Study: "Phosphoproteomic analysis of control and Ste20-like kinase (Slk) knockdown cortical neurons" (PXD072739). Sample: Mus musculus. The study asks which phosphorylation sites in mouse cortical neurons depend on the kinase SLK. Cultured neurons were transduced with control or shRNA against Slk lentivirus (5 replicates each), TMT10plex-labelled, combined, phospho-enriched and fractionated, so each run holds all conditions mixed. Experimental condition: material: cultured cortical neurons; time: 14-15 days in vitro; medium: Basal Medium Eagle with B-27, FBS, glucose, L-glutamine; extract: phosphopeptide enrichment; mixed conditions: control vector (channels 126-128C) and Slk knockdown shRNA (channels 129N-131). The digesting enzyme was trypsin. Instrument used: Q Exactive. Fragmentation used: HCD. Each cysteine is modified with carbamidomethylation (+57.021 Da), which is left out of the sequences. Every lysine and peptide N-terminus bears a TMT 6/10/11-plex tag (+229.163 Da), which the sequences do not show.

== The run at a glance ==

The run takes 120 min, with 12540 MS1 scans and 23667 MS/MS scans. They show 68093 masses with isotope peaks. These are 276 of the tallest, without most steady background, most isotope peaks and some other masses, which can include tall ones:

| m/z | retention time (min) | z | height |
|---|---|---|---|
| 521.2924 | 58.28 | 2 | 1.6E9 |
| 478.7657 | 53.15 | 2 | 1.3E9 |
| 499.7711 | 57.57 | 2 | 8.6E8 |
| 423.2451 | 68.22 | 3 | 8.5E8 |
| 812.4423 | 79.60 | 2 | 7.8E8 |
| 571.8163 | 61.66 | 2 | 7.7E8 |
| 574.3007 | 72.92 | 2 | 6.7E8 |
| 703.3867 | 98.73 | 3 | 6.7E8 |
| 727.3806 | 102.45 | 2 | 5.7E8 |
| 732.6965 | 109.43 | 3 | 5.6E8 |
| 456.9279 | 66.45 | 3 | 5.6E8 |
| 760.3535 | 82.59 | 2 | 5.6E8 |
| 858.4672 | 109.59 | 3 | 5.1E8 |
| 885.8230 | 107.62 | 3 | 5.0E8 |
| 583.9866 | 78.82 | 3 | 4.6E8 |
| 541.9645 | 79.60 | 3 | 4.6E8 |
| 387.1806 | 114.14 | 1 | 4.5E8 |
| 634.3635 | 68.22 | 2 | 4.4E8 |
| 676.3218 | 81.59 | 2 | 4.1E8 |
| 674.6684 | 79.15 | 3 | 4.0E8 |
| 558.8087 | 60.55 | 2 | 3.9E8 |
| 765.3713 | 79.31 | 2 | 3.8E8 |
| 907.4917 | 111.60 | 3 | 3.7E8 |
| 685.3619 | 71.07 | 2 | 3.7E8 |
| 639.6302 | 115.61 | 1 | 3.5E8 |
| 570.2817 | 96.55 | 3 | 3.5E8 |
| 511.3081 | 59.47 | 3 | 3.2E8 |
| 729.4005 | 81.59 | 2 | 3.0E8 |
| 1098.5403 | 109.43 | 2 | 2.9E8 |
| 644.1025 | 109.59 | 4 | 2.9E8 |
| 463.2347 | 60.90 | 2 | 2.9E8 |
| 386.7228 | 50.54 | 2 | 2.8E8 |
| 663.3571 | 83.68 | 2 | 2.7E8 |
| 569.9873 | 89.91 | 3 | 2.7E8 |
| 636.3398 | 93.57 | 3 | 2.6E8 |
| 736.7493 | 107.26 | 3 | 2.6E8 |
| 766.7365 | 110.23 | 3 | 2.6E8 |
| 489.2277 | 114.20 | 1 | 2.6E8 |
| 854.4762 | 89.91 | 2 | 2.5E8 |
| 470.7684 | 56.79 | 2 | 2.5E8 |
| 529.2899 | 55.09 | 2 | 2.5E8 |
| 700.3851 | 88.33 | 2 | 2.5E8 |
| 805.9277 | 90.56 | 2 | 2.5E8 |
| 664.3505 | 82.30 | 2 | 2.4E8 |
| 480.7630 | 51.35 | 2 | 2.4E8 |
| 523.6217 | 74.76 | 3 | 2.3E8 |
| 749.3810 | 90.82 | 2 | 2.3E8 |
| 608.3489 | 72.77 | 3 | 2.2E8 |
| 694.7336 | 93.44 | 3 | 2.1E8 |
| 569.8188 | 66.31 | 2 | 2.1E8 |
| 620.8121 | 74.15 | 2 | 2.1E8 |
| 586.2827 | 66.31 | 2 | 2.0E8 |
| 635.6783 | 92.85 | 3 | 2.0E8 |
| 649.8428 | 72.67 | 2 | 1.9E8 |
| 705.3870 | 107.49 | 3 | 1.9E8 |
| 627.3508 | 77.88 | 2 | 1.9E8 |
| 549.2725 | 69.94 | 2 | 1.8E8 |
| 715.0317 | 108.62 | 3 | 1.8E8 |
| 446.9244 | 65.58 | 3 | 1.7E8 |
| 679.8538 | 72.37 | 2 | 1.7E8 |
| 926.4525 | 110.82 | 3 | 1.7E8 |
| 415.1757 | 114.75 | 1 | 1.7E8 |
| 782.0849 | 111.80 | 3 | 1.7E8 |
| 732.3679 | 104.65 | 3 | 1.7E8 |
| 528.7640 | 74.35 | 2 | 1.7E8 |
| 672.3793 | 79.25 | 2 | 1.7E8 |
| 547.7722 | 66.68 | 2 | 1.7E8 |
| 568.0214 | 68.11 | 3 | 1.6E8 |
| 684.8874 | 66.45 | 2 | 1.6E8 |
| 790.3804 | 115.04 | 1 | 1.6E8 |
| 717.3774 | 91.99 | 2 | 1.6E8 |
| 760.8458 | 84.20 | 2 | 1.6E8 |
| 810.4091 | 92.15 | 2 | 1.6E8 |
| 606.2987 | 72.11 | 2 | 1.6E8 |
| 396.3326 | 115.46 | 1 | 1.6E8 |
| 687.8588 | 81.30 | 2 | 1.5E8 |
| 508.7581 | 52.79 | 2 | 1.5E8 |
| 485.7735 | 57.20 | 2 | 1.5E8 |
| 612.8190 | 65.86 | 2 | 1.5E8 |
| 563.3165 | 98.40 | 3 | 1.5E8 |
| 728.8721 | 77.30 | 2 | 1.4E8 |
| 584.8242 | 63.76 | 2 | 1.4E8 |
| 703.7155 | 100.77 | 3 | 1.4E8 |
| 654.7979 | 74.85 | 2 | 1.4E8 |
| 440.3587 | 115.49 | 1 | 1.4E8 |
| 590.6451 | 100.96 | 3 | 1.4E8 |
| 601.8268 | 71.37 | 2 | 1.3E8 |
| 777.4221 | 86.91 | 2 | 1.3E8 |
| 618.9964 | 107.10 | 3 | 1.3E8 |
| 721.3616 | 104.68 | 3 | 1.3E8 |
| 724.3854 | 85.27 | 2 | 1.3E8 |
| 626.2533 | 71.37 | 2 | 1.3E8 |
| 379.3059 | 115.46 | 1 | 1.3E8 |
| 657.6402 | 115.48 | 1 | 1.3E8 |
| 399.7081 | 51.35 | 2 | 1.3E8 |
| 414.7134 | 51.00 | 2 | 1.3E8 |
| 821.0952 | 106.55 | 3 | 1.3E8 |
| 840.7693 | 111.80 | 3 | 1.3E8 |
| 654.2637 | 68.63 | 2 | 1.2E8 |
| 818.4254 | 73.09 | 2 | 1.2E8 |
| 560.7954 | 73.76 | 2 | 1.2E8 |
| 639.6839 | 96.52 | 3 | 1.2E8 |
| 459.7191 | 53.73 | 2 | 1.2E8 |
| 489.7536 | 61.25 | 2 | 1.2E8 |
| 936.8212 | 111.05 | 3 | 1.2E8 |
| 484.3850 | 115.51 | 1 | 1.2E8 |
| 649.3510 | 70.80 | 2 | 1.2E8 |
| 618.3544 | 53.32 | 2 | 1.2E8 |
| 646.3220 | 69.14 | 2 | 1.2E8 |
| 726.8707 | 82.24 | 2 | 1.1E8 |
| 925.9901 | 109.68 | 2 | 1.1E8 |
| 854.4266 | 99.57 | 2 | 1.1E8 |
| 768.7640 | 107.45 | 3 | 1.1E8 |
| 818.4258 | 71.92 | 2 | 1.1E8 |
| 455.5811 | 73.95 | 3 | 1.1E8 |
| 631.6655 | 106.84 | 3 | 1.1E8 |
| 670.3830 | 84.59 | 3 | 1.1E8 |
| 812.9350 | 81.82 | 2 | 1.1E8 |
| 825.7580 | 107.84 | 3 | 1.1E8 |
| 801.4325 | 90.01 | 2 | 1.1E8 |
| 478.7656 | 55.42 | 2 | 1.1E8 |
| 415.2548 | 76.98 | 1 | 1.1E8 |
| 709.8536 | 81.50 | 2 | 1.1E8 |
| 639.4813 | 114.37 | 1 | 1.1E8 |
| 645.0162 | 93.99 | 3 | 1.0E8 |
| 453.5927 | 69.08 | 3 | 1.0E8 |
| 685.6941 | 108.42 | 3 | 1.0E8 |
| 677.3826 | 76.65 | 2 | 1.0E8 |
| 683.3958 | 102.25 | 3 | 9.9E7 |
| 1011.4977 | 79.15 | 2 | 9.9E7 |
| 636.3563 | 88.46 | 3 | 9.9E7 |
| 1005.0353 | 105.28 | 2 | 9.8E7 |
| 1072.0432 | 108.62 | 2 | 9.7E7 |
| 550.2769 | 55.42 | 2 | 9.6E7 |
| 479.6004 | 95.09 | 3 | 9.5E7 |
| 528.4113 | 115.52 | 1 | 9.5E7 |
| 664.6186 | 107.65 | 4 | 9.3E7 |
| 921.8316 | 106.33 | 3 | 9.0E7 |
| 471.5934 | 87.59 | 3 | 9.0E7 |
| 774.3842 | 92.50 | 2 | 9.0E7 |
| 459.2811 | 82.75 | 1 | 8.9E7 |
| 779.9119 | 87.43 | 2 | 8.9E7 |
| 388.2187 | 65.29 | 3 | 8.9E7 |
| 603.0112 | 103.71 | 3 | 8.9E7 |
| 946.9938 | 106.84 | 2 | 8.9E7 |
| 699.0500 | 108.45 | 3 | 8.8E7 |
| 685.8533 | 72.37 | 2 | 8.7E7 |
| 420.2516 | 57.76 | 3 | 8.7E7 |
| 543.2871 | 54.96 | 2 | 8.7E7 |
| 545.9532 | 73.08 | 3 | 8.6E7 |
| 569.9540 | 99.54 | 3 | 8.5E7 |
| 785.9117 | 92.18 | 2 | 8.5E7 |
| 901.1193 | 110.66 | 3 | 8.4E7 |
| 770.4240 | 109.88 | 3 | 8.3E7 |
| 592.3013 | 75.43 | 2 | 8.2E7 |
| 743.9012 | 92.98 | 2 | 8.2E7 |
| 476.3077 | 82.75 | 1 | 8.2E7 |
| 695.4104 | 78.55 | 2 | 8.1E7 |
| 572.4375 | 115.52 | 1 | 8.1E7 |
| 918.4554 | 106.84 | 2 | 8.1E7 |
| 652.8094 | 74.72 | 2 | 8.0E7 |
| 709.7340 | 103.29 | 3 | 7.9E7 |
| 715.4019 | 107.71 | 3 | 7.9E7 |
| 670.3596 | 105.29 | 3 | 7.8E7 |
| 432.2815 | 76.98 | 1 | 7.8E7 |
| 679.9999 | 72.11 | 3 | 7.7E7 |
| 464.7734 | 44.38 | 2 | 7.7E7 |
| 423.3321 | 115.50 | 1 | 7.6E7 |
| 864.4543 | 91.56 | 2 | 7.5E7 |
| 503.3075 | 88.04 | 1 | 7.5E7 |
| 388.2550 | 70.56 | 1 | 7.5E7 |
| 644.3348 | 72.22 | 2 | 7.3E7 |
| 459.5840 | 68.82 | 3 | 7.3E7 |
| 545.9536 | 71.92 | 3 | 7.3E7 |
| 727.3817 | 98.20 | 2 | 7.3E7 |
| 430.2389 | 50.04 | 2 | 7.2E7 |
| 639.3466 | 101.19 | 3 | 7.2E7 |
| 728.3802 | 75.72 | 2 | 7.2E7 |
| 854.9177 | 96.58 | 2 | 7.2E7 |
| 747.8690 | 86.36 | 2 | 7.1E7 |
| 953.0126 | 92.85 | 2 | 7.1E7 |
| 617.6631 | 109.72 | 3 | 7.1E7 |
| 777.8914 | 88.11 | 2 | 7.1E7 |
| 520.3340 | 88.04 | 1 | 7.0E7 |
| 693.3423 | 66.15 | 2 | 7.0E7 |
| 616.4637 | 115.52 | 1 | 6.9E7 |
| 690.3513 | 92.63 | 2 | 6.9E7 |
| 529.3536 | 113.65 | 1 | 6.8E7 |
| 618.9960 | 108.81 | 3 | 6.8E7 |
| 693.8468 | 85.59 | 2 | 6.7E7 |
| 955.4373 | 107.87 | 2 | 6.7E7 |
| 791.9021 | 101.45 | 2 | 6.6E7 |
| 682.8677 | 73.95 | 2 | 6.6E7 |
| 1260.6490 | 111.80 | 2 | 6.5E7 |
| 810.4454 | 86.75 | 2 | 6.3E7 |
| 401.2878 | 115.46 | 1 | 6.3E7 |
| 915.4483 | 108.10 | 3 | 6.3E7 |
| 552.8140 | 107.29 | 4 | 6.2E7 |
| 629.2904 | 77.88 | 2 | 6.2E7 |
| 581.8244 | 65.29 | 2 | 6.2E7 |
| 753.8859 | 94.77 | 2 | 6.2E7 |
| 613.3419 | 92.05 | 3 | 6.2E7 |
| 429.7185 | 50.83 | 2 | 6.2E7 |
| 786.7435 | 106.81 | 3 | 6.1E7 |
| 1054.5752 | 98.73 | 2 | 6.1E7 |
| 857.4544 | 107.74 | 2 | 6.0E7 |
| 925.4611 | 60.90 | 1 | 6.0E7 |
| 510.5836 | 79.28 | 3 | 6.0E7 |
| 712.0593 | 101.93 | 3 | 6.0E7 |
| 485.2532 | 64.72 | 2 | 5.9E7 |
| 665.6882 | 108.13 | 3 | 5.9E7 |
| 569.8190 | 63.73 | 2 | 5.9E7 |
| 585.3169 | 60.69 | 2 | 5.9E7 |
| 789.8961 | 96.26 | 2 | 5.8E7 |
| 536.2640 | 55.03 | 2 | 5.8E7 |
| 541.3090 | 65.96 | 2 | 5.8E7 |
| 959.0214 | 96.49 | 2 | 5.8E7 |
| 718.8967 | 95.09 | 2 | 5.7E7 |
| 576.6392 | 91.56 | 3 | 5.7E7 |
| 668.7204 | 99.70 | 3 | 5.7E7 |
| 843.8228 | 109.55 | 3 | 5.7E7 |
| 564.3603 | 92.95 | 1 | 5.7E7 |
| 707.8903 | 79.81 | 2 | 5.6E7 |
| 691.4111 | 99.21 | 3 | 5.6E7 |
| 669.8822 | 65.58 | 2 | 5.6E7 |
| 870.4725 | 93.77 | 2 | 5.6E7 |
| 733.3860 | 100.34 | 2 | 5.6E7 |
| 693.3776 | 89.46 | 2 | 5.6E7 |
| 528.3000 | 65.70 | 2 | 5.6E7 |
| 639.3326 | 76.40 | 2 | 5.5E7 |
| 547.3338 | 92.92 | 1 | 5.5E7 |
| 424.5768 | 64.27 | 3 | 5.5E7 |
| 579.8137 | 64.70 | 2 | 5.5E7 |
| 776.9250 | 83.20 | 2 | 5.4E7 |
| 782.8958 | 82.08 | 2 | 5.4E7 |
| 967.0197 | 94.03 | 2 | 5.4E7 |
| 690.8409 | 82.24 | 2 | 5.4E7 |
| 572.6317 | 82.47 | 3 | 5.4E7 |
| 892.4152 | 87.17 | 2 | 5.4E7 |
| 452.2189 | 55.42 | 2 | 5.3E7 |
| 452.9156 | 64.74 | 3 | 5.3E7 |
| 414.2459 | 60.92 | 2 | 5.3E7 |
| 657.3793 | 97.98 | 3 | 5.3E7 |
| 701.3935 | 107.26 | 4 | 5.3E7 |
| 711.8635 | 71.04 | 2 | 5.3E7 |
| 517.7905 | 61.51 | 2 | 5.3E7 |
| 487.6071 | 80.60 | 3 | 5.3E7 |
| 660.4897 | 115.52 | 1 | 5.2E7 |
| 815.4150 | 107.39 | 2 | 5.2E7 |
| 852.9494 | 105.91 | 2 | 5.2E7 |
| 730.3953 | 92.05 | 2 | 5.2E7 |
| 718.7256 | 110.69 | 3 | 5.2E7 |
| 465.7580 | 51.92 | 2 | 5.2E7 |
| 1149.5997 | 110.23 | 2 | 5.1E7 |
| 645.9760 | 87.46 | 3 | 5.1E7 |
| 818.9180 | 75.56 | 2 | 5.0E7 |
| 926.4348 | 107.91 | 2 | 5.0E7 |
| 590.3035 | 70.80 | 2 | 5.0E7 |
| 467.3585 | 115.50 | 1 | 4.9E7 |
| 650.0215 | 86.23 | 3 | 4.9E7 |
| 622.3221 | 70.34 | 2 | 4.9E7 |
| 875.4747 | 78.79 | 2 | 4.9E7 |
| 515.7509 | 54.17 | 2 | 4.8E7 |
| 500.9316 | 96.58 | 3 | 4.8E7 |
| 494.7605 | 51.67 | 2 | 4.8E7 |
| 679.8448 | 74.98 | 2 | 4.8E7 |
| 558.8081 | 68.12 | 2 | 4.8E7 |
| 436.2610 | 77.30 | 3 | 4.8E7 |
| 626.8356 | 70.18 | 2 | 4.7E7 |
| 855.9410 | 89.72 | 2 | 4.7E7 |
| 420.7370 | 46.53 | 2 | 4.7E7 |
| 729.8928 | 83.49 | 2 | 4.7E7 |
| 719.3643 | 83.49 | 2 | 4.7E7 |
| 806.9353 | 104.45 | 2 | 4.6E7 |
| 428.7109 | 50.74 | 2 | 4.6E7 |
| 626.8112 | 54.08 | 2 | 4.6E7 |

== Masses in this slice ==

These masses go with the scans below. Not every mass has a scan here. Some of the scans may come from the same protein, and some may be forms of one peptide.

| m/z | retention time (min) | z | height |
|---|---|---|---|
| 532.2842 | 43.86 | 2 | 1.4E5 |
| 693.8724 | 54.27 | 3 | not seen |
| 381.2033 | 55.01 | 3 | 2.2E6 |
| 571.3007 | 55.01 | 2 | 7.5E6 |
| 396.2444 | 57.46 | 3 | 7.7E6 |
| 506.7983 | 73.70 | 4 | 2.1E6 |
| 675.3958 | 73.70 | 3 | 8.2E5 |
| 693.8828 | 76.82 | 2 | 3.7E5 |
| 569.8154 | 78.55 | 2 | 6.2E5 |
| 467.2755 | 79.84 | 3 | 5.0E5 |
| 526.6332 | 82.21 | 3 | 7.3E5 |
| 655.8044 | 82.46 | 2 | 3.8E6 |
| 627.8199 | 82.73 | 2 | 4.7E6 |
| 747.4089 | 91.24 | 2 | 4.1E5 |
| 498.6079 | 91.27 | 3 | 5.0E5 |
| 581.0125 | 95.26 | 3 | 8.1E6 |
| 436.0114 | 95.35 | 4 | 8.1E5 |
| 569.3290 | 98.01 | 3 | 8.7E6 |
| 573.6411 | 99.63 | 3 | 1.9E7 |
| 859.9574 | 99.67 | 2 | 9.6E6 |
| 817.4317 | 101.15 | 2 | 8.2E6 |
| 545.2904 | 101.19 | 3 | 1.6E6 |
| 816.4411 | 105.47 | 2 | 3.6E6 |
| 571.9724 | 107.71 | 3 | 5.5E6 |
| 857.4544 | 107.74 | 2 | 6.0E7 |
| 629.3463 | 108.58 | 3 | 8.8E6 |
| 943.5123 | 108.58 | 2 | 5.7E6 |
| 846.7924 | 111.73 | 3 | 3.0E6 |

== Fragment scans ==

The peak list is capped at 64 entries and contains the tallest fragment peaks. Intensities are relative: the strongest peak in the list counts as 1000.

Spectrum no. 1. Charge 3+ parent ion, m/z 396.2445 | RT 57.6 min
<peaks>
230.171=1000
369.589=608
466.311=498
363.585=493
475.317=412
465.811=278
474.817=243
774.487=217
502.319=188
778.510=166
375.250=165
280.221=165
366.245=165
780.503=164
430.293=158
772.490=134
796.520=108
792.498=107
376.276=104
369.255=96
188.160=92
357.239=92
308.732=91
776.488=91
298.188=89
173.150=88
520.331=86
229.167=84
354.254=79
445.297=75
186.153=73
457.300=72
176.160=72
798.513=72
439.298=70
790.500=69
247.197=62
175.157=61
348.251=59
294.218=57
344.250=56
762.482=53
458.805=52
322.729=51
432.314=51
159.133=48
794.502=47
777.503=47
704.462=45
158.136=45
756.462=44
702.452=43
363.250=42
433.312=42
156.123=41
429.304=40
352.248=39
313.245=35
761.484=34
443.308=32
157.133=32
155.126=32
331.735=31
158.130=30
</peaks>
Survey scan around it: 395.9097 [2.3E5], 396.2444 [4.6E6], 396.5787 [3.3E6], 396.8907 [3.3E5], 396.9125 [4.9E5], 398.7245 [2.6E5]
Rank 1: no confident match

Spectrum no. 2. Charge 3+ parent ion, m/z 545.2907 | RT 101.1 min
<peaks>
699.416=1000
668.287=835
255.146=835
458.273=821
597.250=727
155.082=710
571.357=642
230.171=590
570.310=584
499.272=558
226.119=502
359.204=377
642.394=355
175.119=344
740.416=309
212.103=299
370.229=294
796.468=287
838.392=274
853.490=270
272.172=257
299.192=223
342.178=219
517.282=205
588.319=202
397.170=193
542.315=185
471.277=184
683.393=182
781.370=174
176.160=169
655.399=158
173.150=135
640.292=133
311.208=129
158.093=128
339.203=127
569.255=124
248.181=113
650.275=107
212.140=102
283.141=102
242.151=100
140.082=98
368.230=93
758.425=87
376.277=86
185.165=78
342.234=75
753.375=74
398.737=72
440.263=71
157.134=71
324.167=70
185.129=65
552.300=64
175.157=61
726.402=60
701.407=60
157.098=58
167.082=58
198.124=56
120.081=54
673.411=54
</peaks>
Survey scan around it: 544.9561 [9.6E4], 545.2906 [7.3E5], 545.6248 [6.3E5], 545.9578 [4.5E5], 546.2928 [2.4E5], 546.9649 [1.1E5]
Rank 1: S[Phospho]AEALGPGALVSPR, very strong
Source protein: Rho GTPase-activating protein 23 (Arhgap23, Q69ZH9)
Peaks accounted for: y1 = 175.119; y2 = 272.172; y3 = 359.204; y4 = 458.273; y5 = 571.357; y6 = 642.394; y7 = 699.416; y8 = 796.468; y8++ = 398.737; y9 = 853.490; b1 = 397.170; b3 = 597.250; b4 = 668.287; b5 = 781.370; b6 = 838.392; y1-NH3 = 158.093; y2-NH3 = 255.146; y3-NH3 = 342.178; y4-H2O = 440.263; b2-H3PO4 = 370.229; b3-H3PO4 = 499.272; b4-H3PO4 = 570.310; b4-H2O = 650.275; b5-H3PO4 = 683.393; b6-H3PO4 = 740.416; a3 = 569.255; a4 = 640.292; a5 = 753.375; int(GP) = 155.082; int(AL-CO) = 157.134; int(AL) = 185.129; int(GPG) = 212.103; int(PGA) = 226.119; int(ALG) = 242.151; int(GPGA) = 283.141; int(ALGP) = 339.203; cleaved tag = 230.171

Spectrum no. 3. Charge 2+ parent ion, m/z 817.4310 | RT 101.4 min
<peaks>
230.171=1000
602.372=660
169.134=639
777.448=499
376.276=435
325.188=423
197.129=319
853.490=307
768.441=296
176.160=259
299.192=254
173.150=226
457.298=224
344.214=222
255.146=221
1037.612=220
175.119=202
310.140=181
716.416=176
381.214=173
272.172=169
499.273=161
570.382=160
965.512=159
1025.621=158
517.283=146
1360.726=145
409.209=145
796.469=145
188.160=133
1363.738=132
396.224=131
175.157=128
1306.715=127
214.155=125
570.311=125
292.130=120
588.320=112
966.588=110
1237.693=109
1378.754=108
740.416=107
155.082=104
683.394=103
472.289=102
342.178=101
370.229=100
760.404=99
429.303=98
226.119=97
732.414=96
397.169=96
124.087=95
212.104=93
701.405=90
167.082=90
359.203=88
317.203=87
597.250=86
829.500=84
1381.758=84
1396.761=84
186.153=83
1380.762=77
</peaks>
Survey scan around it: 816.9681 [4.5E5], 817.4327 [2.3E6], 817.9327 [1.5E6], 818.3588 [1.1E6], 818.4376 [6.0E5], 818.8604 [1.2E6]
Same neutral mass as scan 2, at another charge and at about the same time. The peaks in common include that scan's b1, b3, y1, y2, y3, y8 and y9.
Rank 1: S[Phospho]AEALGPGALVSPR, very strong
Source protein: Rho GTPase-activating protein 23 (Arhgap23, Q69ZH9)
Peaks accounted for: y1 = 175.119; y2 = 272.172; y3 = 359.203; y8 = 796.469; y9 = 853.490; y11 = 1037.612; y13 = 1237.693; b1 = 397.169; b3 = 597.250; y2-NH3 = 255.146; y3-NH3 = 342.178; b2-H3PO4 = 370.229; b3-H3PO4 = 499.273; b4-H3PO4 = 570.311; b5-H3PO4 = 683.394; b6-H3PO4 = 740.416; parent-H3PO4++ = 768.441; int(GPG) = 212.104; int(PGA) = 226.119; int(LGPG) = 325.188; cleaved tag = 230.171

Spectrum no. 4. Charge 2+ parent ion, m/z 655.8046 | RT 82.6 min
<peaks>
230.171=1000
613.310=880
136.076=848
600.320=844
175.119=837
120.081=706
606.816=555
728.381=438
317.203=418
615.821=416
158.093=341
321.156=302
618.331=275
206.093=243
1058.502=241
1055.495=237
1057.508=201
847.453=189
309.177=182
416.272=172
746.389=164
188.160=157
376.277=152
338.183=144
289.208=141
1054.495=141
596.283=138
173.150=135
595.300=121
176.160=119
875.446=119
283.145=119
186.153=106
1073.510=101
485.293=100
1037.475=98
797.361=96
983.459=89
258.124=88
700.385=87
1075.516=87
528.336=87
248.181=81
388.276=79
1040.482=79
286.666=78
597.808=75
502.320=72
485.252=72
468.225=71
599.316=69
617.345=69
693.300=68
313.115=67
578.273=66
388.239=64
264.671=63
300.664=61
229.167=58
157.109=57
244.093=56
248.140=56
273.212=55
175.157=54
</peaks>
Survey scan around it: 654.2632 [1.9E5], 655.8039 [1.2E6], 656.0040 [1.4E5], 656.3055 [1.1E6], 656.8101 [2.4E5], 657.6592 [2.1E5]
Rank 1: SVS[Phospho]DQFYR, very strong
Source protein: Eukaryotic translation initiation factor 5 (Eif5, P59325)
Peaks accounted for: y1 = 175.119; y2 = 338.183; y3 = 485.252; y4 = 613.310; b1 = 317.203; b2 = 416.272; y1-H2O = 157.109; y1-NH3 = 158.093; y2-NH3 = 321.156; y3-NH3 = 468.225; y4-H2O = 595.300; y4-NH3 = 596.283; y6-H3PO4 = 797.361; b3-H3PO4 = 485.293; b4-H3PO4 = 600.320; b5-H3PO4 = 728.381; b6-H3PO4 = 875.446; a1 = 289.208; a2 = 388.276; parent-H3PO4++ = 606.816; int(DQ) = 244.093; immonium F = 120.081; immonium Y = 136.076; cleaved tag = 230.171

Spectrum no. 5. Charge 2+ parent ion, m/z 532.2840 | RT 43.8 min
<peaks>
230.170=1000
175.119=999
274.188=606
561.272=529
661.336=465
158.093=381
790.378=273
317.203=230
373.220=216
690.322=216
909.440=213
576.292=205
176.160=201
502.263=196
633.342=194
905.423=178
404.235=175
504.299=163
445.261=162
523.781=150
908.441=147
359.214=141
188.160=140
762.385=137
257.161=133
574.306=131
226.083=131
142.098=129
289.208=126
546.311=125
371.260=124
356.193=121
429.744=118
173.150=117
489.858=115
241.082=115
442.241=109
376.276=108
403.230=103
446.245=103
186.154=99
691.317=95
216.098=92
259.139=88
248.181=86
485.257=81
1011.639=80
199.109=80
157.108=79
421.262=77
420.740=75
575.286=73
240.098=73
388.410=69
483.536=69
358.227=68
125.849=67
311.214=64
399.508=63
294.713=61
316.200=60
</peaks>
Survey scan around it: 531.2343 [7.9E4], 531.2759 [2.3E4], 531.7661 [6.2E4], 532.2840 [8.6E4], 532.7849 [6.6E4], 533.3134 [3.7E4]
Rank 1: SSQEEVR, weak
Source protein: A-kinase anchor protein 9 (Akap9, Q70FJ1) (or a close relative), if the peptide is right
Peaks accounted for: y1 = 175.119; y2 = 274.188; y3 = 403.230; b1 = 317.203; b2 = 404.235; b4 = 661.336; b5 = 790.378; y1-H2O = 157.108; y1-NH3 = 158.093; y2-NH3 = 257.161; a1 = 289.208; a3 = 504.299; a4 = 633.342; a5 = 762.385; cleaved tag = 230.170

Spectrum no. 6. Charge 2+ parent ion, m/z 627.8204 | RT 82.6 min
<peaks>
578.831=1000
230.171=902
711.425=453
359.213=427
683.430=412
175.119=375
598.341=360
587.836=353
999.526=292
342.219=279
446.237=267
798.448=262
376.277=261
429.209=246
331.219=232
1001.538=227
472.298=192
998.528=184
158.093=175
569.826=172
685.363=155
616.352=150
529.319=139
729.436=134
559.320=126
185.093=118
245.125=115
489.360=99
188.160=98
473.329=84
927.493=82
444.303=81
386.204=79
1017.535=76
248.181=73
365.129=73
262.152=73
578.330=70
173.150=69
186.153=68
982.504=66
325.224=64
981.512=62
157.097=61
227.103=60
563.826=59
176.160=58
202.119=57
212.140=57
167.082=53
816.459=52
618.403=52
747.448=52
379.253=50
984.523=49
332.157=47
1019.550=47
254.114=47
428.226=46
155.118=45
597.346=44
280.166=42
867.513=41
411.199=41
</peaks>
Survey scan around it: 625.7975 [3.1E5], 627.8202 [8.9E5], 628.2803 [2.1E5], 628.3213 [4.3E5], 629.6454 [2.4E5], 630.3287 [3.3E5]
Rank 1: ELGS[Phospho]LPSSR, very strong
Source protein: Cullin-9 (Cul9, Q80TT8)
Peaks accounted for: y1 = 175.119; y2 = 262.152; y4 = 446.237; y5 = 559.320; y5++ = 280.166; b1 = 359.213; b2 = 472.298; b3 = 529.319; y1-NH3 = 158.093; y2-NH3 = 245.125; y3-NH3 = 332.157; y4-H2O = 428.226; y4-NH3 = 429.209; y7-H3PO4 = 685.363; y8-H3PO4 = 798.448; b4-H3PO4 = 598.341; b5-H3PO4 = 711.425; a1 = 331.219; a2 = 444.303; parent-H3PO4++ = 578.831; int(PS-CO) = 157.097; int(PS-H2O) = 167.082; int(PS) = 185.093; cleaved tag = 230.171

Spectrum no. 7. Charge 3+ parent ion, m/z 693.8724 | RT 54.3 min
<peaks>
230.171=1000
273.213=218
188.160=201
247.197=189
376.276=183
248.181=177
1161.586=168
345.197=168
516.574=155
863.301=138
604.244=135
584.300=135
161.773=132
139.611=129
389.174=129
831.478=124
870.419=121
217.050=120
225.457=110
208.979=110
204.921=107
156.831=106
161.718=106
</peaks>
Rank 1: unassigned

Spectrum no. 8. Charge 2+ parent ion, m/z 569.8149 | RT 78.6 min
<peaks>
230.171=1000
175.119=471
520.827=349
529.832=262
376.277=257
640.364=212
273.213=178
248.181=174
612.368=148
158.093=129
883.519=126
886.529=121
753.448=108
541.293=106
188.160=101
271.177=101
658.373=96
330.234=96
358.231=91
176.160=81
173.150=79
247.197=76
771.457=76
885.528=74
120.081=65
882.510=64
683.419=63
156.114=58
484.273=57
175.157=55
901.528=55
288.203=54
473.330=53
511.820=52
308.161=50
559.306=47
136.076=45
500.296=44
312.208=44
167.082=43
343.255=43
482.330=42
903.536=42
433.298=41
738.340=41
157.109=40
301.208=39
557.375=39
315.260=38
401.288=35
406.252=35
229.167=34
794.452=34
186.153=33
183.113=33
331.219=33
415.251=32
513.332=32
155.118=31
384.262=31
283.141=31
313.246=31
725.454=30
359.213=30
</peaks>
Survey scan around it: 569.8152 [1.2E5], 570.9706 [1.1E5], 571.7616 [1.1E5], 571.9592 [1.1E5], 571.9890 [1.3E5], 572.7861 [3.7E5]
Rank 1: QGS[Phospho]GVILR, very strong
Source protein: Adapter molecule crk (Crk, Q64010)
Peaks accounted for: y1 = 175.119; y2 = 288.203; y3 = 401.288; y5 = 557.375; b1 = 358.231; b2 = 415.251; b5 = 738.340; y1-H2O = 157.109; y1-NH3 = 158.093; y2-NH3 = 271.177; y3-NH3 = 384.262; y7-H3PO4 = 683.419; b3-H3PO4 = 484.273; b4-H3PO4 = 541.293; b5-H3PO4 = 640.364; b6-H3PO4 = 753.448; a1 = 330.234; parent-H3PO4++ = 520.827; cleaved tag = 230.171

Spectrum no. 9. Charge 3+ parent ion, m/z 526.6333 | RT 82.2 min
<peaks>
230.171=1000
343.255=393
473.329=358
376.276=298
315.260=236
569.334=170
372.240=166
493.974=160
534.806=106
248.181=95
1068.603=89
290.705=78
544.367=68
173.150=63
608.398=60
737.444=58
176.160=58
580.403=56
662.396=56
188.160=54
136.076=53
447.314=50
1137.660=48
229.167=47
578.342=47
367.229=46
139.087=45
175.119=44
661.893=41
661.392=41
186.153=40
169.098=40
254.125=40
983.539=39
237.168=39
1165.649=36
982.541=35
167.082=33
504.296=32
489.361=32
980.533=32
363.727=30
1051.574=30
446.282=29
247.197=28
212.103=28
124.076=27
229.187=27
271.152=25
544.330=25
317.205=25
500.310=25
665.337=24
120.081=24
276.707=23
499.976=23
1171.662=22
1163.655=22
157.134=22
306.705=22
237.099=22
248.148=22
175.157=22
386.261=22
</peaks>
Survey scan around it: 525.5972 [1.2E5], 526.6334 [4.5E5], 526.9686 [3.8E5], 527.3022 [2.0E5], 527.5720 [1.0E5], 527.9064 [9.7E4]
Rank 1: LPS[Phospho]VENRPK, very strong
Source protein: BAH and coiled-coil domain-containing protein 1 (Bahcc1, Q3UHR0) (or a close relative)
Peaks accounted for: y1 = 376.276; y2 = 473.329; y2++ = 237.168; y4++ = 372.240; b1 = 343.255; y3-NH3++ = 306.705; y4-NH3++ = 363.727; y8-H3PO4 = 1137.660; y8-H3PO4++ = 569.334; b4-H3PO4 = 608.398; b5-H3PO4 = 737.444; b7-H3PO4++ = 504.296; a1 = 315.260; parent-H3PO4+++ = 493.974; int(NR) = 271.152; cleaved tag = 230.171

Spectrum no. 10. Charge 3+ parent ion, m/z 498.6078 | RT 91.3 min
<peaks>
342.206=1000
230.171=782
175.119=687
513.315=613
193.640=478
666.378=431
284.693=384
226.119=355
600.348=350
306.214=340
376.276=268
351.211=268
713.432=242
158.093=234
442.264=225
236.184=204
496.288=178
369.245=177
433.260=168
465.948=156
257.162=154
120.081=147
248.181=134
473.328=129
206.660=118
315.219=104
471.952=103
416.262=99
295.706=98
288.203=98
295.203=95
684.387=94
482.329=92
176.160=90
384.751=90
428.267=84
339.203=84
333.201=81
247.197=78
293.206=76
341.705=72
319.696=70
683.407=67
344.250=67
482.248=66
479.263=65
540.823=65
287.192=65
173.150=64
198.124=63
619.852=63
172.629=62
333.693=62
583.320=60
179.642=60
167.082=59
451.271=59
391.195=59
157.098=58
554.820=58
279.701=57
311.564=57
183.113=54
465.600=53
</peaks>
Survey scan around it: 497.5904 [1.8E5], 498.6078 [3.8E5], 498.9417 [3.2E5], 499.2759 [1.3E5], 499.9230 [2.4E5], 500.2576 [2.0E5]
Rank 1: RLS[Phospho]DISPQLR, very strong
Source protein: Solute carrier family 35, member F3 (Slc35f3, A0A571BEK8)
Peaks accounted for: y1 = 175.119; y2 = 288.203; y3 = 416.262; y4 = 513.315; y4++ = 257.162; y5 = 600.348; y6 = 713.432; b1++ = 193.640; b4++ = 391.195; y1-NH3 = 158.093; y4-NH3 = 496.288; y5-NH3 = 583.320; b2-NH3 = 482.329; b3-H3PO4++ = 284.693; b4-H3PO4 = 683.407; b4-H3PO4++ = 342.206; b6-H3PO4++ = 442.264; b6-H2O++ = 482.248; b8-H3PO4++ = 554.820; parent-H3PO4+++ = 465.948; int(PQ-CO) = 198.124; int(PQ) = 226.119; int(PQL) = 339.203; cleaved tag = 230.171

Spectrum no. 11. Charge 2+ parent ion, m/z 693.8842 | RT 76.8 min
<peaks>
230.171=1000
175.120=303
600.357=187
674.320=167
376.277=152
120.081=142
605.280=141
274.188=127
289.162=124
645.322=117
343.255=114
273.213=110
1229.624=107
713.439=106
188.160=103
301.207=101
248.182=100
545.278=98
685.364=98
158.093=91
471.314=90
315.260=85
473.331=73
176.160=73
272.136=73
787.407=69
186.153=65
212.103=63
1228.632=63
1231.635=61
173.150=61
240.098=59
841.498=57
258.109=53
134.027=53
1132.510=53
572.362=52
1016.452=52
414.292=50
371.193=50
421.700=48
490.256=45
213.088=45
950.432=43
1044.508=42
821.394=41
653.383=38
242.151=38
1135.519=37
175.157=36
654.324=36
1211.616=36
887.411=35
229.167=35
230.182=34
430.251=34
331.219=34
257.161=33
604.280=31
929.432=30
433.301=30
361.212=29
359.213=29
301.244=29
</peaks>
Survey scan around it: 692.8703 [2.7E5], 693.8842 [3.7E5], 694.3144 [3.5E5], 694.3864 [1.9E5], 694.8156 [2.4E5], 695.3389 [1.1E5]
Rank 1: LQELQQENR, very strong
Source protein: A-kinase anchor protein 9 (Akap9, Q70FJ1)
Peaks accounted for: y1 = 175.120; y2 = 289.162; y5 = 674.320; y6 = 787.407; y8 = 1044.508; b1 = 343.255; b2 = 471.314; b3 = 600.357; b4 = 713.439; b5 = 841.498; y1-NH3 = 158.093; y2-NH3 = 272.136; a1 = 315.260; a3 = 572.362; parent-NH3++ = 685.364; int(QEL) = 371.193; cleaved tag = 230.171

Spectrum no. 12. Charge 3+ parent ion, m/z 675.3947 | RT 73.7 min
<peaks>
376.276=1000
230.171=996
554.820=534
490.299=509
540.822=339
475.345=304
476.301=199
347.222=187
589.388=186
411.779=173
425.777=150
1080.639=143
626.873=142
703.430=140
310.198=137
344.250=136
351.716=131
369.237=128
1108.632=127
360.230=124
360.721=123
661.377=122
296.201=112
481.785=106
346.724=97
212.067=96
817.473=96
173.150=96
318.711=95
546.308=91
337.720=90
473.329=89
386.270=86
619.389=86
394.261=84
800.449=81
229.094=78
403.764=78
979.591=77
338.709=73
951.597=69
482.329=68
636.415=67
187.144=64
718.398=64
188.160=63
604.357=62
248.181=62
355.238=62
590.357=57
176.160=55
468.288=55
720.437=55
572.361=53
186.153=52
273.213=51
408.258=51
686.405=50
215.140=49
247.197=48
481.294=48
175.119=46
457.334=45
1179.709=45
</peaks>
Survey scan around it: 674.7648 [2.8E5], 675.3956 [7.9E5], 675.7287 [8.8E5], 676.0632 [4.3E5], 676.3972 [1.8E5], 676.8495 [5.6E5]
Rank 1: RLHTLEEVNNNVK, very strong
Source protein: ADP-ribosylation factor-binding protein GGA3 (Gga3, Q8BMI3)
Peaks accounted for: y1 = 376.276; y2 = 475.345; y3 = 589.388; y4 = 703.430; y5 = 817.473; b1 = 386.270; b3 = 636.415; b3++ = 318.711; b4++ = 369.237; b5++ = 425.777; b6 = 979.591; b6++ = 490.299; b7 = 1108.632; b7++ = 554.820; b8++ = 604.357; b9++ = 661.377; b10++ = 718.398; y2-H2O = 457.334; y3-NH3 = 572.361; y4-NH3 = 686.405; y5-NH3 = 800.449; b2-NH3 = 482.329; b3-NH3 = 619.389; b3-NH3++ = 310.198; b4-NH3 = 720.437; b4-H2O++ = 360.230; b4-NH3++ = 360.721; b6-H2O++ = 481.294; b6-NH3++ = 481.785; b7-NH3++ = 546.308; a6 = 951.597; a7 = 1080.639; int(TL-CO) = 187.144; int(TL) = 215.140; int(NN) = 229.094; cleaved tag = 230.171

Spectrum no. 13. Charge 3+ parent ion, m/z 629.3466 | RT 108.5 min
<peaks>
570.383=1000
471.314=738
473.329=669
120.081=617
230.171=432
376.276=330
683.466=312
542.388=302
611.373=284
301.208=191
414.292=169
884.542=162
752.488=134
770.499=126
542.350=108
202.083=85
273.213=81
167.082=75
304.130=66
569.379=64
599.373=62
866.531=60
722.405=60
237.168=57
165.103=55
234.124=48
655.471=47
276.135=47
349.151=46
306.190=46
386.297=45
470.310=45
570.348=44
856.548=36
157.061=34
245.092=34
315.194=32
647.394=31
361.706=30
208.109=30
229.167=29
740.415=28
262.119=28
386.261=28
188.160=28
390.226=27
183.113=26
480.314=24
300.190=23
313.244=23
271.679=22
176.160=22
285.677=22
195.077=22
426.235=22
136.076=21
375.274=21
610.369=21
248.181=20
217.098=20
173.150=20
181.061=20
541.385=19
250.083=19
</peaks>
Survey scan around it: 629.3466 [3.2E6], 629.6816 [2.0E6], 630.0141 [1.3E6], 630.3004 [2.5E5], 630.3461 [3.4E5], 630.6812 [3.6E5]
Rank 1: ALGVISNFQSS[Phospho]PK, very strong
Source protein: Transmembrane and coiled-coil domains protein 1 (Tmcc1, Q69ZZ6)
Peaks accounted for: y1 = 376.276; y2 = 473.329; y2++ = 237.168; b1 = 301.208; b2 = 414.292; b3 = 471.314; b4 = 570.383; b5 = 683.466; b6 = 770.499; b7 = 884.542; y3-H3PO4 = 542.350; y3-H3PO4++ = 271.679; y4-H3PO4++ = 315.194; b6-H2O = 752.488; b7-H2O = 866.531; a1 = 273.213; a2 = 386.297; a4 = 542.388; a5 = 655.471; a7 = 856.548; int(SN) = 202.083; int(NF-CO) = 234.124; int(NF) = 262.119; int(FQ) = 276.135; int(VIS) = 300.190; int(SNF) = 349.151; immonium F = 120.081; cleaved tag = 230.171

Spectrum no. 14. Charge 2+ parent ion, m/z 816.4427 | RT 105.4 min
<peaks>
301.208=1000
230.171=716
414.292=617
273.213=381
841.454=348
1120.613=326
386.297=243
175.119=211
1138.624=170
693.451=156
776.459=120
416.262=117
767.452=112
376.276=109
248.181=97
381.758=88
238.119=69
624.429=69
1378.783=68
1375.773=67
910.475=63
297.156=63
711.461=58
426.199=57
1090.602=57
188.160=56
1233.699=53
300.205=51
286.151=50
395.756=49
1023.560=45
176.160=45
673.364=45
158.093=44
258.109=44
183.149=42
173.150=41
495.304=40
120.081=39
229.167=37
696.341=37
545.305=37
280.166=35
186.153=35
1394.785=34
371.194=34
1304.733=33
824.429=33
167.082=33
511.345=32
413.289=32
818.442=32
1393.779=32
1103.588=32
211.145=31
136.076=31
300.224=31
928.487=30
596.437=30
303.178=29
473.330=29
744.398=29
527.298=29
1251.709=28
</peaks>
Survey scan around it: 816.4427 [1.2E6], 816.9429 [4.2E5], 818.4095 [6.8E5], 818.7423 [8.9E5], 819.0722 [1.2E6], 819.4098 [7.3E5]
Rank 1: ALPLS[Phospho]PAQELQR, very strong
Source protein: Ras and Rab interactor 1 (Rin1, Q921Q7)
Peaks accounted for: y1 = 175.119; y2 = 303.178; y3 = 416.262; y4 = 545.305; y5 = 673.364; y6 = 744.398; y7 = 841.454; b1 = 301.208; b2 = 414.292; b3 = 511.345; b4 = 624.429; y1-NH3 = 158.093; y2-NH3 = 286.151; y4-H2O = 527.298; y7-NH3 = 824.429; y8-H3PO4 = 910.475; y9-H3PO4 = 1023.560; y10-H3PO4 = 1120.613; y11-H3PO4 = 1233.699; b5-H3PO4 = 693.451; a1 = 273.213; a2 = 386.297; a4 = 596.437; parent-H3PO4++ = 767.452; int(LP-CO) = 183.149; int(LP) = 211.145; int(QE) = 258.109; int(PAQ) = 297.156; int(QEL) = 371.194; int(PAQE) = 426.199; cleaved tag = 230.171

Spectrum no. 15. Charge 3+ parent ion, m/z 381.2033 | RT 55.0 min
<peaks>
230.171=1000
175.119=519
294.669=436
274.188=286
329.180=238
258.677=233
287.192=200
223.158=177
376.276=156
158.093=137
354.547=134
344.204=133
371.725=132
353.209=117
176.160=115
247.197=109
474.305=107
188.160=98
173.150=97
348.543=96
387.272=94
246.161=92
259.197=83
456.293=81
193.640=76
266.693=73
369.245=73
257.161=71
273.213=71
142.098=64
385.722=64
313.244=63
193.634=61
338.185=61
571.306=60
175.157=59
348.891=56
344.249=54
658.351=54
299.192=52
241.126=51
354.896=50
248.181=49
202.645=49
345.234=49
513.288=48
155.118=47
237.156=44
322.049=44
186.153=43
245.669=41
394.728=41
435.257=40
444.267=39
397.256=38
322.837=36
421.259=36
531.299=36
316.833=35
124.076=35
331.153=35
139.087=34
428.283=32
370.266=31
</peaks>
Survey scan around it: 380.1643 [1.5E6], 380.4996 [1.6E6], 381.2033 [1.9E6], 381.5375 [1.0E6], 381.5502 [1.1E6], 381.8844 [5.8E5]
Rank 1: RSDS[Phospho]LVR, very strong
Source protein: FHF complex subunit HOOK-interacting protein 1B (Fhip1b, Q3U2I3) (or a close relative)
Peaks accounted for: y1 = 175.119; y2 = 274.188; y3 = 387.272; b1++ = 193.640; b2++ = 237.156; b3++ = 294.669; y1-NH3 = 158.093; y2-NH3 = 257.161; y4-H3PO4 = 456.293; y6-H3PO4 = 658.351; b3-NH3 = 571.306; b4-H3PO4++ = 329.180; b5-H3PO4++ = 385.722; b6-H3PO4++ = 435.257; parent-H3PO4+++ = 348.543; cleaved tag = 230.171

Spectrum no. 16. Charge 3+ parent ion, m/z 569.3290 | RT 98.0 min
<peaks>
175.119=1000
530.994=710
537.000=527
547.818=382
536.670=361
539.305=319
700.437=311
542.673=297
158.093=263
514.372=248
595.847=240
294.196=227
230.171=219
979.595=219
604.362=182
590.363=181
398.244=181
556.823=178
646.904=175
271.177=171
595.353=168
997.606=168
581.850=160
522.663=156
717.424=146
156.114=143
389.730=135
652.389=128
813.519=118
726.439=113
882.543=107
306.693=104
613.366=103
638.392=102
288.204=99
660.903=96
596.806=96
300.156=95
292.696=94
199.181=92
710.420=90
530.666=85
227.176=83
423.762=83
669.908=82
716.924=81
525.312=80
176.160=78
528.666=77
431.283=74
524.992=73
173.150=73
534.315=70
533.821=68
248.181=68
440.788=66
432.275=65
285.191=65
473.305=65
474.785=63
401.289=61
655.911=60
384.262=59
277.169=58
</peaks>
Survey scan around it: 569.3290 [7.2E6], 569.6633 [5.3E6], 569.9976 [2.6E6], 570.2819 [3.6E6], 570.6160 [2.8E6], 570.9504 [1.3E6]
Rank 1: SRRPS[Phospho]LGELLLR, moderate; else S[Phospho]RRPSLGELLLR, very weak
Too few site-determining ions to place the modification firmly.
Source protein: FHF complex subunit HOOK-interacting protein 1B (Fhip1b, Q3U2I3)
Peaks accounted for under the best match: y1 = 175.119; y2 = 288.204; y3 = 401.289; y4 = 514.372; y6 = 700.437; y7 = 813.519; b2 = 473.305; b8++ = 596.806; y1-NH3 = 158.093; y2-NH3 = 271.177; y3-NH3 = 384.262; y8-H3PO4 = 882.543; y9-H3PO4 = 979.595; b3-NH3++ = 306.693; b5-H3PO4++ = 398.244; b8-H3PO4++ = 547.818; b9-H3PO4++ = 604.362; b10-H3PO4++ = 660.903; parent-H3PO4+++ = 536.670; int(LGE) = 300.156; cleaved tag = 230.171; parent-H3PO4+++ isotope = 537.000

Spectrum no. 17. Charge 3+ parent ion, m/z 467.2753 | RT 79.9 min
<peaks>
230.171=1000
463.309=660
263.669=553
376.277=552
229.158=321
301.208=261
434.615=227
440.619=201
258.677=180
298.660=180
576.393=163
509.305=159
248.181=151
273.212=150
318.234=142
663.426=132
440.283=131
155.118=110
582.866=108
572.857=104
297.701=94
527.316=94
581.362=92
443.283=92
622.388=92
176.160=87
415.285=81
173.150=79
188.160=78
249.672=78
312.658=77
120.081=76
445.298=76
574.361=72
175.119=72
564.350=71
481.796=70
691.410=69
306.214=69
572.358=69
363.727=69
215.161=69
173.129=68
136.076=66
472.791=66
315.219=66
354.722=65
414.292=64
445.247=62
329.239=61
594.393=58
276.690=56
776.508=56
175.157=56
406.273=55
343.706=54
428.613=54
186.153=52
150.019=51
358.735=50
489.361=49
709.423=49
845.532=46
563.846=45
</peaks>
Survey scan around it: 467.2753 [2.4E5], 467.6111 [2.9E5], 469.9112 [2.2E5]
Rank 1: ARS[Phospho]LSLSK, very strong
Source protein: Rho GTPase-activating protein 23 (Arhgap23, Q69ZH9)
Peaks accounted for: y1 = 376.277; y2 = 463.309; y3 = 576.393; y4 = 663.426; y5 = 776.508; b1 = 301.208; b2++ = 229.158; b3++ = 312.658; y2-H2O = 445.298; y6-H3PO4 = 845.532; b2-NH3 = 440.283; b3-H3PO4++ = 263.669; b5-H3PO4++ = 363.727; a1 = 273.212; parent-H3PO4+++ = 434.615; cleaved tag = 230.171

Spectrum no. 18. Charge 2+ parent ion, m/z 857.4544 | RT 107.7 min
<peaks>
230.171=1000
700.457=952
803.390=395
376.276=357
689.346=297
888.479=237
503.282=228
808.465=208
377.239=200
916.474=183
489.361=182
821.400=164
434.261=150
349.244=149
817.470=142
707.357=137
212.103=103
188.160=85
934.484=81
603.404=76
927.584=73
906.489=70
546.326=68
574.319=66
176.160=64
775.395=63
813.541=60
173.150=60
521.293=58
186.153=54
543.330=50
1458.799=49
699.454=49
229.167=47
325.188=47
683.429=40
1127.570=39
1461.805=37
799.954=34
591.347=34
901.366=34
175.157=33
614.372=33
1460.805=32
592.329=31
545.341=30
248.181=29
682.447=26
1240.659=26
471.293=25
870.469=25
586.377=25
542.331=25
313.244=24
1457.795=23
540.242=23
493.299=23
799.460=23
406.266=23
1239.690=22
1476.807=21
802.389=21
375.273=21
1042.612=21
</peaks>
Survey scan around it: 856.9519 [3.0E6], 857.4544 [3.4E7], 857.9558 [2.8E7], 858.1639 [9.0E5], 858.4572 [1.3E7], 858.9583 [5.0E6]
Rank 1: FGS[Phospho]ADNIPNLK, very strong
Source protein: Transmembrane and coiled-coil domains protein 1 (Tmcc1, Q69ZZ6)
Peaks accounted for: y1 = 376.276; y2 = 489.361; y3 = 603.404; y4 = 700.457; y5 = 813.541; y6 = 927.584; y7 = 1042.612; b1 = 377.239; b2 = 434.261; b6 = 901.366; y3-NH3 = 586.377; y4-H2O = 682.447; y4-NH3 = 683.429; y10-H3PO4 = 1239.690; b3-H3PO4 = 503.282; b4-H3PO4 = 574.319; b5-H3PO4 = 689.346; b6-H3PO4 = 803.390; b7-H3PO4 = 916.474; b9-H3PO4 = 1127.570; b10-H3PO4 = 1240.659; a1 = 349.244; a2 = 406.266; parent-H3PO4++ = 808.465; int(PN) = 212.103; int(NIP) = 325.188; cleaved tag = 230.171

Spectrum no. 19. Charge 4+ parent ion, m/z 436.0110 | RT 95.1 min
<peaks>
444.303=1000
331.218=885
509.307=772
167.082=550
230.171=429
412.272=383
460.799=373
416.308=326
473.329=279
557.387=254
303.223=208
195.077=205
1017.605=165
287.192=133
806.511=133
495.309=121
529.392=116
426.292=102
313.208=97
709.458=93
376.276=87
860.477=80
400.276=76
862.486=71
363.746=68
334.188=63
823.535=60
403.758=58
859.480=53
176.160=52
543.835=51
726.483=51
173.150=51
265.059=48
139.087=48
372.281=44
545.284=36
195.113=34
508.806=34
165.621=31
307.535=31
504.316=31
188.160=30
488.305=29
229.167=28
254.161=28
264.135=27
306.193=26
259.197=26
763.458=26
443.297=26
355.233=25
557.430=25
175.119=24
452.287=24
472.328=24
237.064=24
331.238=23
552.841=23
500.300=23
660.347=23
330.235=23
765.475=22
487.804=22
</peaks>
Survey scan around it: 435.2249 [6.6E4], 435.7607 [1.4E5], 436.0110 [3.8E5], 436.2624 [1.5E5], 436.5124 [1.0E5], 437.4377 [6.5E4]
Rank 1: TLIPS[Phospho]PPPRPK, very strong
Source protein: ADP-ribosylation factor-binding protein GGA3 (Gga3, Q8BMI3)
Peaks accounted for: y1 = 376.276; y2 = 473.329; y4 = 726.483; y4++ = 363.746; y5 = 823.535; y5++ = 412.272; y6++ = 460.799; y6+++ = 307.535; b1 = 331.218; b2 = 444.303; b3 = 557.387; y4-NH3 = 709.458; y4-NH3++ = 355.233; y5-NH3 = 806.511; y5-NH3++ = 403.758; y6-NH3++ = 452.287; y7-H3PO4++ = 495.309; y8-H3PO4++ = 543.835; b2-H2O = 426.292; a1 = 303.223; a2 = 416.308; a3 = 529.392; int(PP) = 195.113; int(PS[Phospho]-CO) = 237.064; int(PR) = 254.161; int(PS[Phospho]) = 265.059; cleaved tag = 230.171

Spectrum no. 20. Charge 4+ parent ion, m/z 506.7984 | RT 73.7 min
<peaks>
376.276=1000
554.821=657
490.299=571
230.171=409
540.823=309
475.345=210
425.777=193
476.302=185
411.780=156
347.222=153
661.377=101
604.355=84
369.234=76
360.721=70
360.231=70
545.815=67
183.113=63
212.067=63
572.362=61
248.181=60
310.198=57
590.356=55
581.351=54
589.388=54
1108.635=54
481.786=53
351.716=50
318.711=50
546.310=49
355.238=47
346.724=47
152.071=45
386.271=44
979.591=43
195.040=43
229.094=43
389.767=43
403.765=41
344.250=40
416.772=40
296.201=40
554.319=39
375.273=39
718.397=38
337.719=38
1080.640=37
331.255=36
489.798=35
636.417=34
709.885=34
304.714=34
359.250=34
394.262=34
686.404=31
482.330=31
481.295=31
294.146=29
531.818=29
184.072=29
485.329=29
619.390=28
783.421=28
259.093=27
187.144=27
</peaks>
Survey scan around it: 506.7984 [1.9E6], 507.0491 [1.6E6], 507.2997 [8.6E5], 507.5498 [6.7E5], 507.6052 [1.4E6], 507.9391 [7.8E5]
The same neutral mass as scan 12, at another charge and at about the same time. Shared peaks include that scan's b7, b7++, b8++, b9++, b10++, y1, y2 and y3.
Rank 1: RLHTLEEVNNNVK, very strong
Source protein: ADP-ribosylation factor-binding protein GGA3 (Gga3, Q8BMI3)
Peaks accounted for: y1 = 376.276; y2 = 475.345; y3 = 589.388; b1 = 386.271; b3 = 636.417; b3++ = 318.711; b4++ = 369.234; b5++ = 425.777; b6 = 979.591; b6++ = 490.299; b7 = 1108.635; b7++ = 554.821; b8++ = 604.355; b9++ = 661.377; b10++ = 718.397; y1-NH3 = 359.250; y3-NH3 = 572.362; y4-NH3 = 686.404; b2-NH3 = 482.330; b3-NH3 = 619.390; b3-NH3++ = 310.198; b4-H2O++ = 360.231; b4-NH3++ = 360.721; b5-H2O++ = 416.772; b6-H2O++ = 481.295; b6-NH3++ = 481.786; b7-H2O++ = 545.815; b7-NH3++ = 546.310; b10-NH3++ = 709.885; a7 = 1080.640; int(NN) = 229.094; int(EE) = 259.093; cleaved tag = 230.171

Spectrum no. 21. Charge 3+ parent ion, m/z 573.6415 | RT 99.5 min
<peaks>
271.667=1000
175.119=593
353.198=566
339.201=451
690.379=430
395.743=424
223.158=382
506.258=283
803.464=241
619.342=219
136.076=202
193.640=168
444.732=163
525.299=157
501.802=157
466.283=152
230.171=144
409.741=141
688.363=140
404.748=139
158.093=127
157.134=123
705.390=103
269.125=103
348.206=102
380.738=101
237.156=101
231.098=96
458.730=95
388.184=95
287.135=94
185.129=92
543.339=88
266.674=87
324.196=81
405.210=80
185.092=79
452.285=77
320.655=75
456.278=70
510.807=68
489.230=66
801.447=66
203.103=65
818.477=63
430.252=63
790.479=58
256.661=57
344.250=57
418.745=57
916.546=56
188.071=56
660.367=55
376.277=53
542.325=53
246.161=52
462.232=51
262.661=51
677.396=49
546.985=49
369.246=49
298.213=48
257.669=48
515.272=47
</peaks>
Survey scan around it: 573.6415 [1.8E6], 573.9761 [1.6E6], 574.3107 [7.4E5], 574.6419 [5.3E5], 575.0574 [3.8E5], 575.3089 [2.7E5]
Rank 1: RSS[Phospho]YLLAITTER, strong
Source protein: Rho GTPase-activating protein 23 (Arhgap23, Q69ZH9)
Peaks accounted for: y1 = 175.119; y3 = 405.210; y4 = 506.258; y5 = 619.342; y6 = 690.379; y7 = 803.464; y8 = 916.546; b1++ = 193.640; b2++ = 237.156; b3++ = 320.655; b5++ = 458.730; b6++ = 515.272; y1-NH3 = 158.093; y2-NH3 = 287.135; y3-NH3 = 388.184; y4-NH3 = 489.230; b2-NH3 = 456.278; b3-H3PO4 = 542.325; b3-H3PO4++ = 271.667; b4-H3PO4 = 705.390; b4-H3PO4++ = 353.198; b5-H3PO4 = 818.477; b5-H3PO4++ = 409.741; b6-H3PO4++ = 466.283; b7-H3PO4++ = 501.802; int(LA-CO) = 157.134; int(TT-H2O) = 185.092; int(LA) = 185.129; int(TT) = 203.103; int(TE) = 231.098; int(LLA) = 298.213; immonium Y = 136.076; cleaved tag = 230.171

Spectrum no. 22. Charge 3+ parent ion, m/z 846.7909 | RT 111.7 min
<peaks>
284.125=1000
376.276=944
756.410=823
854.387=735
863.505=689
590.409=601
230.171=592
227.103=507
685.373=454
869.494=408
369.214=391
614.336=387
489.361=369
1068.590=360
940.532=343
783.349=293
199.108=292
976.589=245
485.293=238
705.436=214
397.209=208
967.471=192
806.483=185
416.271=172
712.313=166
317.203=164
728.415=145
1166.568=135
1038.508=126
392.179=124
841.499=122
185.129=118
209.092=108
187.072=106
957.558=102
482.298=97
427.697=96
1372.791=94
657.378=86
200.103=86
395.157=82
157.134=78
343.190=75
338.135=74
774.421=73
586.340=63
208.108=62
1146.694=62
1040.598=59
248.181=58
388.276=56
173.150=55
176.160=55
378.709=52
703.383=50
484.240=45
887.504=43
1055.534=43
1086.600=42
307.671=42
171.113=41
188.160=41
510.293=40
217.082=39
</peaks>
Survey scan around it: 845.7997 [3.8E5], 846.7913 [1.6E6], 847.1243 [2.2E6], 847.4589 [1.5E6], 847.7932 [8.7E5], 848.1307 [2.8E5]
Rank 1: SVS[Phospho]EAALAQPEGLLGTDTLK, very strong
Source protein: Hormone-sensitive lipase (Lipe, P54310)
Peaks accounted for: y1 = 376.276; y2 = 489.361; y3 = 590.409; y4 = 705.436; y5 = 806.483; y6 = 863.505; y7 = 976.589; y9 = 1146.694; y11 = 1372.791; b1 = 317.203; b2 = 416.271; b4 = 712.313; b5 = 783.349; b6 = 854.387; b7 = 967.471; b8 = 1038.508; b9 = 1166.568; b3-H3PO4 = 485.293; b4-H3PO4 = 614.336; b5-H3PO4 = 685.373; b6-H3PO4 = 756.410; b7-H3PO4 = 869.494; b8-H3PO4 = 940.532; b9-H3PO4 = 1068.590; a2 = 388.276; int(AL-CO) = 157.134; int(GL) = 171.113; int(AL) = 185.129; int(EG) = 187.072; int(PE-CO) = 199.108; int(AQ) = 200.103; int(PE-H2O) = 209.092; int(TD) = 217.082; int(PE) = 227.103; int(PEG) = 284.125; int(PEGL) = 397.209; int(PEGLL) = 510.293; cleaved tag = 230.171

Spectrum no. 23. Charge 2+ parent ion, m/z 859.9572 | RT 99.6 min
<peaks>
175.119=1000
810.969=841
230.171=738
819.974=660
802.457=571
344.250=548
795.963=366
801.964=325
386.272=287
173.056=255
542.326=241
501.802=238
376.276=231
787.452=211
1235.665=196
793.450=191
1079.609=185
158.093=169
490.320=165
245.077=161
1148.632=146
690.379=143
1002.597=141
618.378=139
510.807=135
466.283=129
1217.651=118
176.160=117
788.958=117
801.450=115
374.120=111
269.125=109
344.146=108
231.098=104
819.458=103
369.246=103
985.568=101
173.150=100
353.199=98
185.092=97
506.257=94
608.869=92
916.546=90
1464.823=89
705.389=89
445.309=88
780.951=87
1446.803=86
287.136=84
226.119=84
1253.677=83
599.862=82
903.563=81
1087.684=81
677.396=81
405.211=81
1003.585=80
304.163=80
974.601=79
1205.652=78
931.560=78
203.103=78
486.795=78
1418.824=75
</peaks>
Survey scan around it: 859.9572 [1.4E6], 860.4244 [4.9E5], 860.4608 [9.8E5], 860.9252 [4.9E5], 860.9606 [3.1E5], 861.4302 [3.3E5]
The same neutral mass as scan 21, in a different charge state and at about the same time. The peaks in common include scan 21's y1, y3, y4, y6 and y8.
Rank 1: RSS[Phospho]YLLAITTER, strong
Source protein: Rho GTPase-activating protein 23 (Arhgap23, Q69ZH9)
Peaks accounted for: y1 = 175.119; y2 = 304.163; y3 = 405.211; y4 = 506.257; y6 = 690.379; y8 = 916.546; y9 = 1079.609; b1 = 386.272; y1-NH3 = 158.093; y2-NH3 = 287.136; y10-H3PO4 = 1148.632; y11-H3PO4 = 1235.665; b3-H3PO4 = 542.326; b4-H3PO4 = 705.389; b6-H3PO4 = 931.560; b6-H3PO4++ = 466.283; b7-H3PO4 = 1002.597; b7-H3PO4++ = 501.802; b9-H3PO4++ = 608.869; a2 = 445.309; parent-H3PO4++ = 810.969; cleaved tag = 230.171

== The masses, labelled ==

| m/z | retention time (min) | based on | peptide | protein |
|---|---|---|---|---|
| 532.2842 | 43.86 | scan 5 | SSQEEVR (uncertain) | Akap9 (or a close relative), if the peptide is right |
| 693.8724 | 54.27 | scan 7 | unassigned | - |
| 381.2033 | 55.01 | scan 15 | RSDS[Phospho]LVR | Fhip1b (or a close relative) |
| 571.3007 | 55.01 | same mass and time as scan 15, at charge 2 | RSDS[Phospho]LVR | Fhip1b (or a close relative) |
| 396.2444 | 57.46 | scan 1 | unassigned | - |
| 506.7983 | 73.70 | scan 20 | RLHTLEEVNNNVK | Gga3 |
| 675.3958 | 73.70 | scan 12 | RLHTLEEVNNNVK | Gga3 |
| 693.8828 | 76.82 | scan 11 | LQELQQENR | Akap9 |
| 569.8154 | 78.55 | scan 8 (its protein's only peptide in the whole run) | QGS[Phospho]GVILR | Crk (rests on one peptide) |
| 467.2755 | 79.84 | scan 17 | ARS[Phospho]LSLSK | Arhgap23 |
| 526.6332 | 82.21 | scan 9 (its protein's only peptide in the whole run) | LPS[Phospho]VENRPK | Bahcc1 (or a close relative) (rests on one peptide) |
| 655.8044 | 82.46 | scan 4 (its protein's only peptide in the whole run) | SVS[Phospho]DQFYR | Eif5 (rests on one peptide) |
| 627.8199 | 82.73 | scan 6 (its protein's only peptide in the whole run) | ELGS[Phospho]LPSSR | Cul9 (rests on one peptide) |
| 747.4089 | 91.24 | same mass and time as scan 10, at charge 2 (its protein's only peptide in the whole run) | RLS[Phospho]DISPQLR | Slc35f3 (rests on one peptide) |
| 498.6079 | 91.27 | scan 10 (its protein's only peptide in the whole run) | RLS[Phospho]DISPQLR | Slc35f3 (rests on one peptide) |
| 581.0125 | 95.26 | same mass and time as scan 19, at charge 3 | TLIPS[Phospho]PPPRPK | Gga3 |
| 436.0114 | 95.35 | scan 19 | TLIPS[Phospho]PPPRPK | Gga3 |
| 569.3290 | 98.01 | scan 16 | SRRPS[Phospho]LGELLLR (site uncertain) | Fhip1b |
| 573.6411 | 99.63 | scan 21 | RSS[Phospho]YLLAITTER | Arhgap23 |
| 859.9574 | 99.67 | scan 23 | RSS[Phospho]YLLAITTER | Arhgap23 |
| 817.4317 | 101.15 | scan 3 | S[Phospho]AEALGPGALVSPR | Arhgap23 |
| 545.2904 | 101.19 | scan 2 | S[Phospho]AEALGPGALVSPR | Arhgap23 |
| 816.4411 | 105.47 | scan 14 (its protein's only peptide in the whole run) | ALPLS[Phospho]PAQELQR | Rin1 (rests on one peptide) |
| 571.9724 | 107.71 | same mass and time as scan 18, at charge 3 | FGS[Phospho]ADNIPNLK | Tmcc1 |
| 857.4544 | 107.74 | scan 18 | FGS[Phospho]ADNIPNLK | Tmcc1 |
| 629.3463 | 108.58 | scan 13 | ALGVISNFQSS[Phospho]PK | Tmcc1 |
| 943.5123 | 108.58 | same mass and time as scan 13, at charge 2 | ALGVISNFQSS[Phospho]PK | Tmcc1 |
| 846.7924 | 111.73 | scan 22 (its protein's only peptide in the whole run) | SVS[Phospho]EAALAQPEGLLGTDTLK | Lipe (rests on one peptide) |

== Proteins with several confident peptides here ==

- Scans 2, 3, 17, 21 and 23: 3 peptides of Rho GTPase-activating protein 23 (Arhgap23, Q69ZH9). These scans cover residues 361-374, 605-616 and 720-727 of its 1483 residues.
- Scans 12, 19 and 20: 2 peptides of ADP-ribosylation factor-binding protein GGA3 (Gga3, Q8BMI3). These scans cover residues 155-165 and 214-226 of its 718 residues.
- Scans 13 and 18: 2 peptides of Transmembrane and coiled-coil domains protein 1 (Tmcc1, Q69ZZ6). These scans cover residues 376-386 and 400-412 of its 649 residues.
- Scans 15 and 16: 2 peptides of FHF complex subunit HOOK-interacting protein 1B (Fhip1b, Q3U2I3). These scans cover residues 852-870 of its 975 residues. 1 of the peptides could also come from a close relative.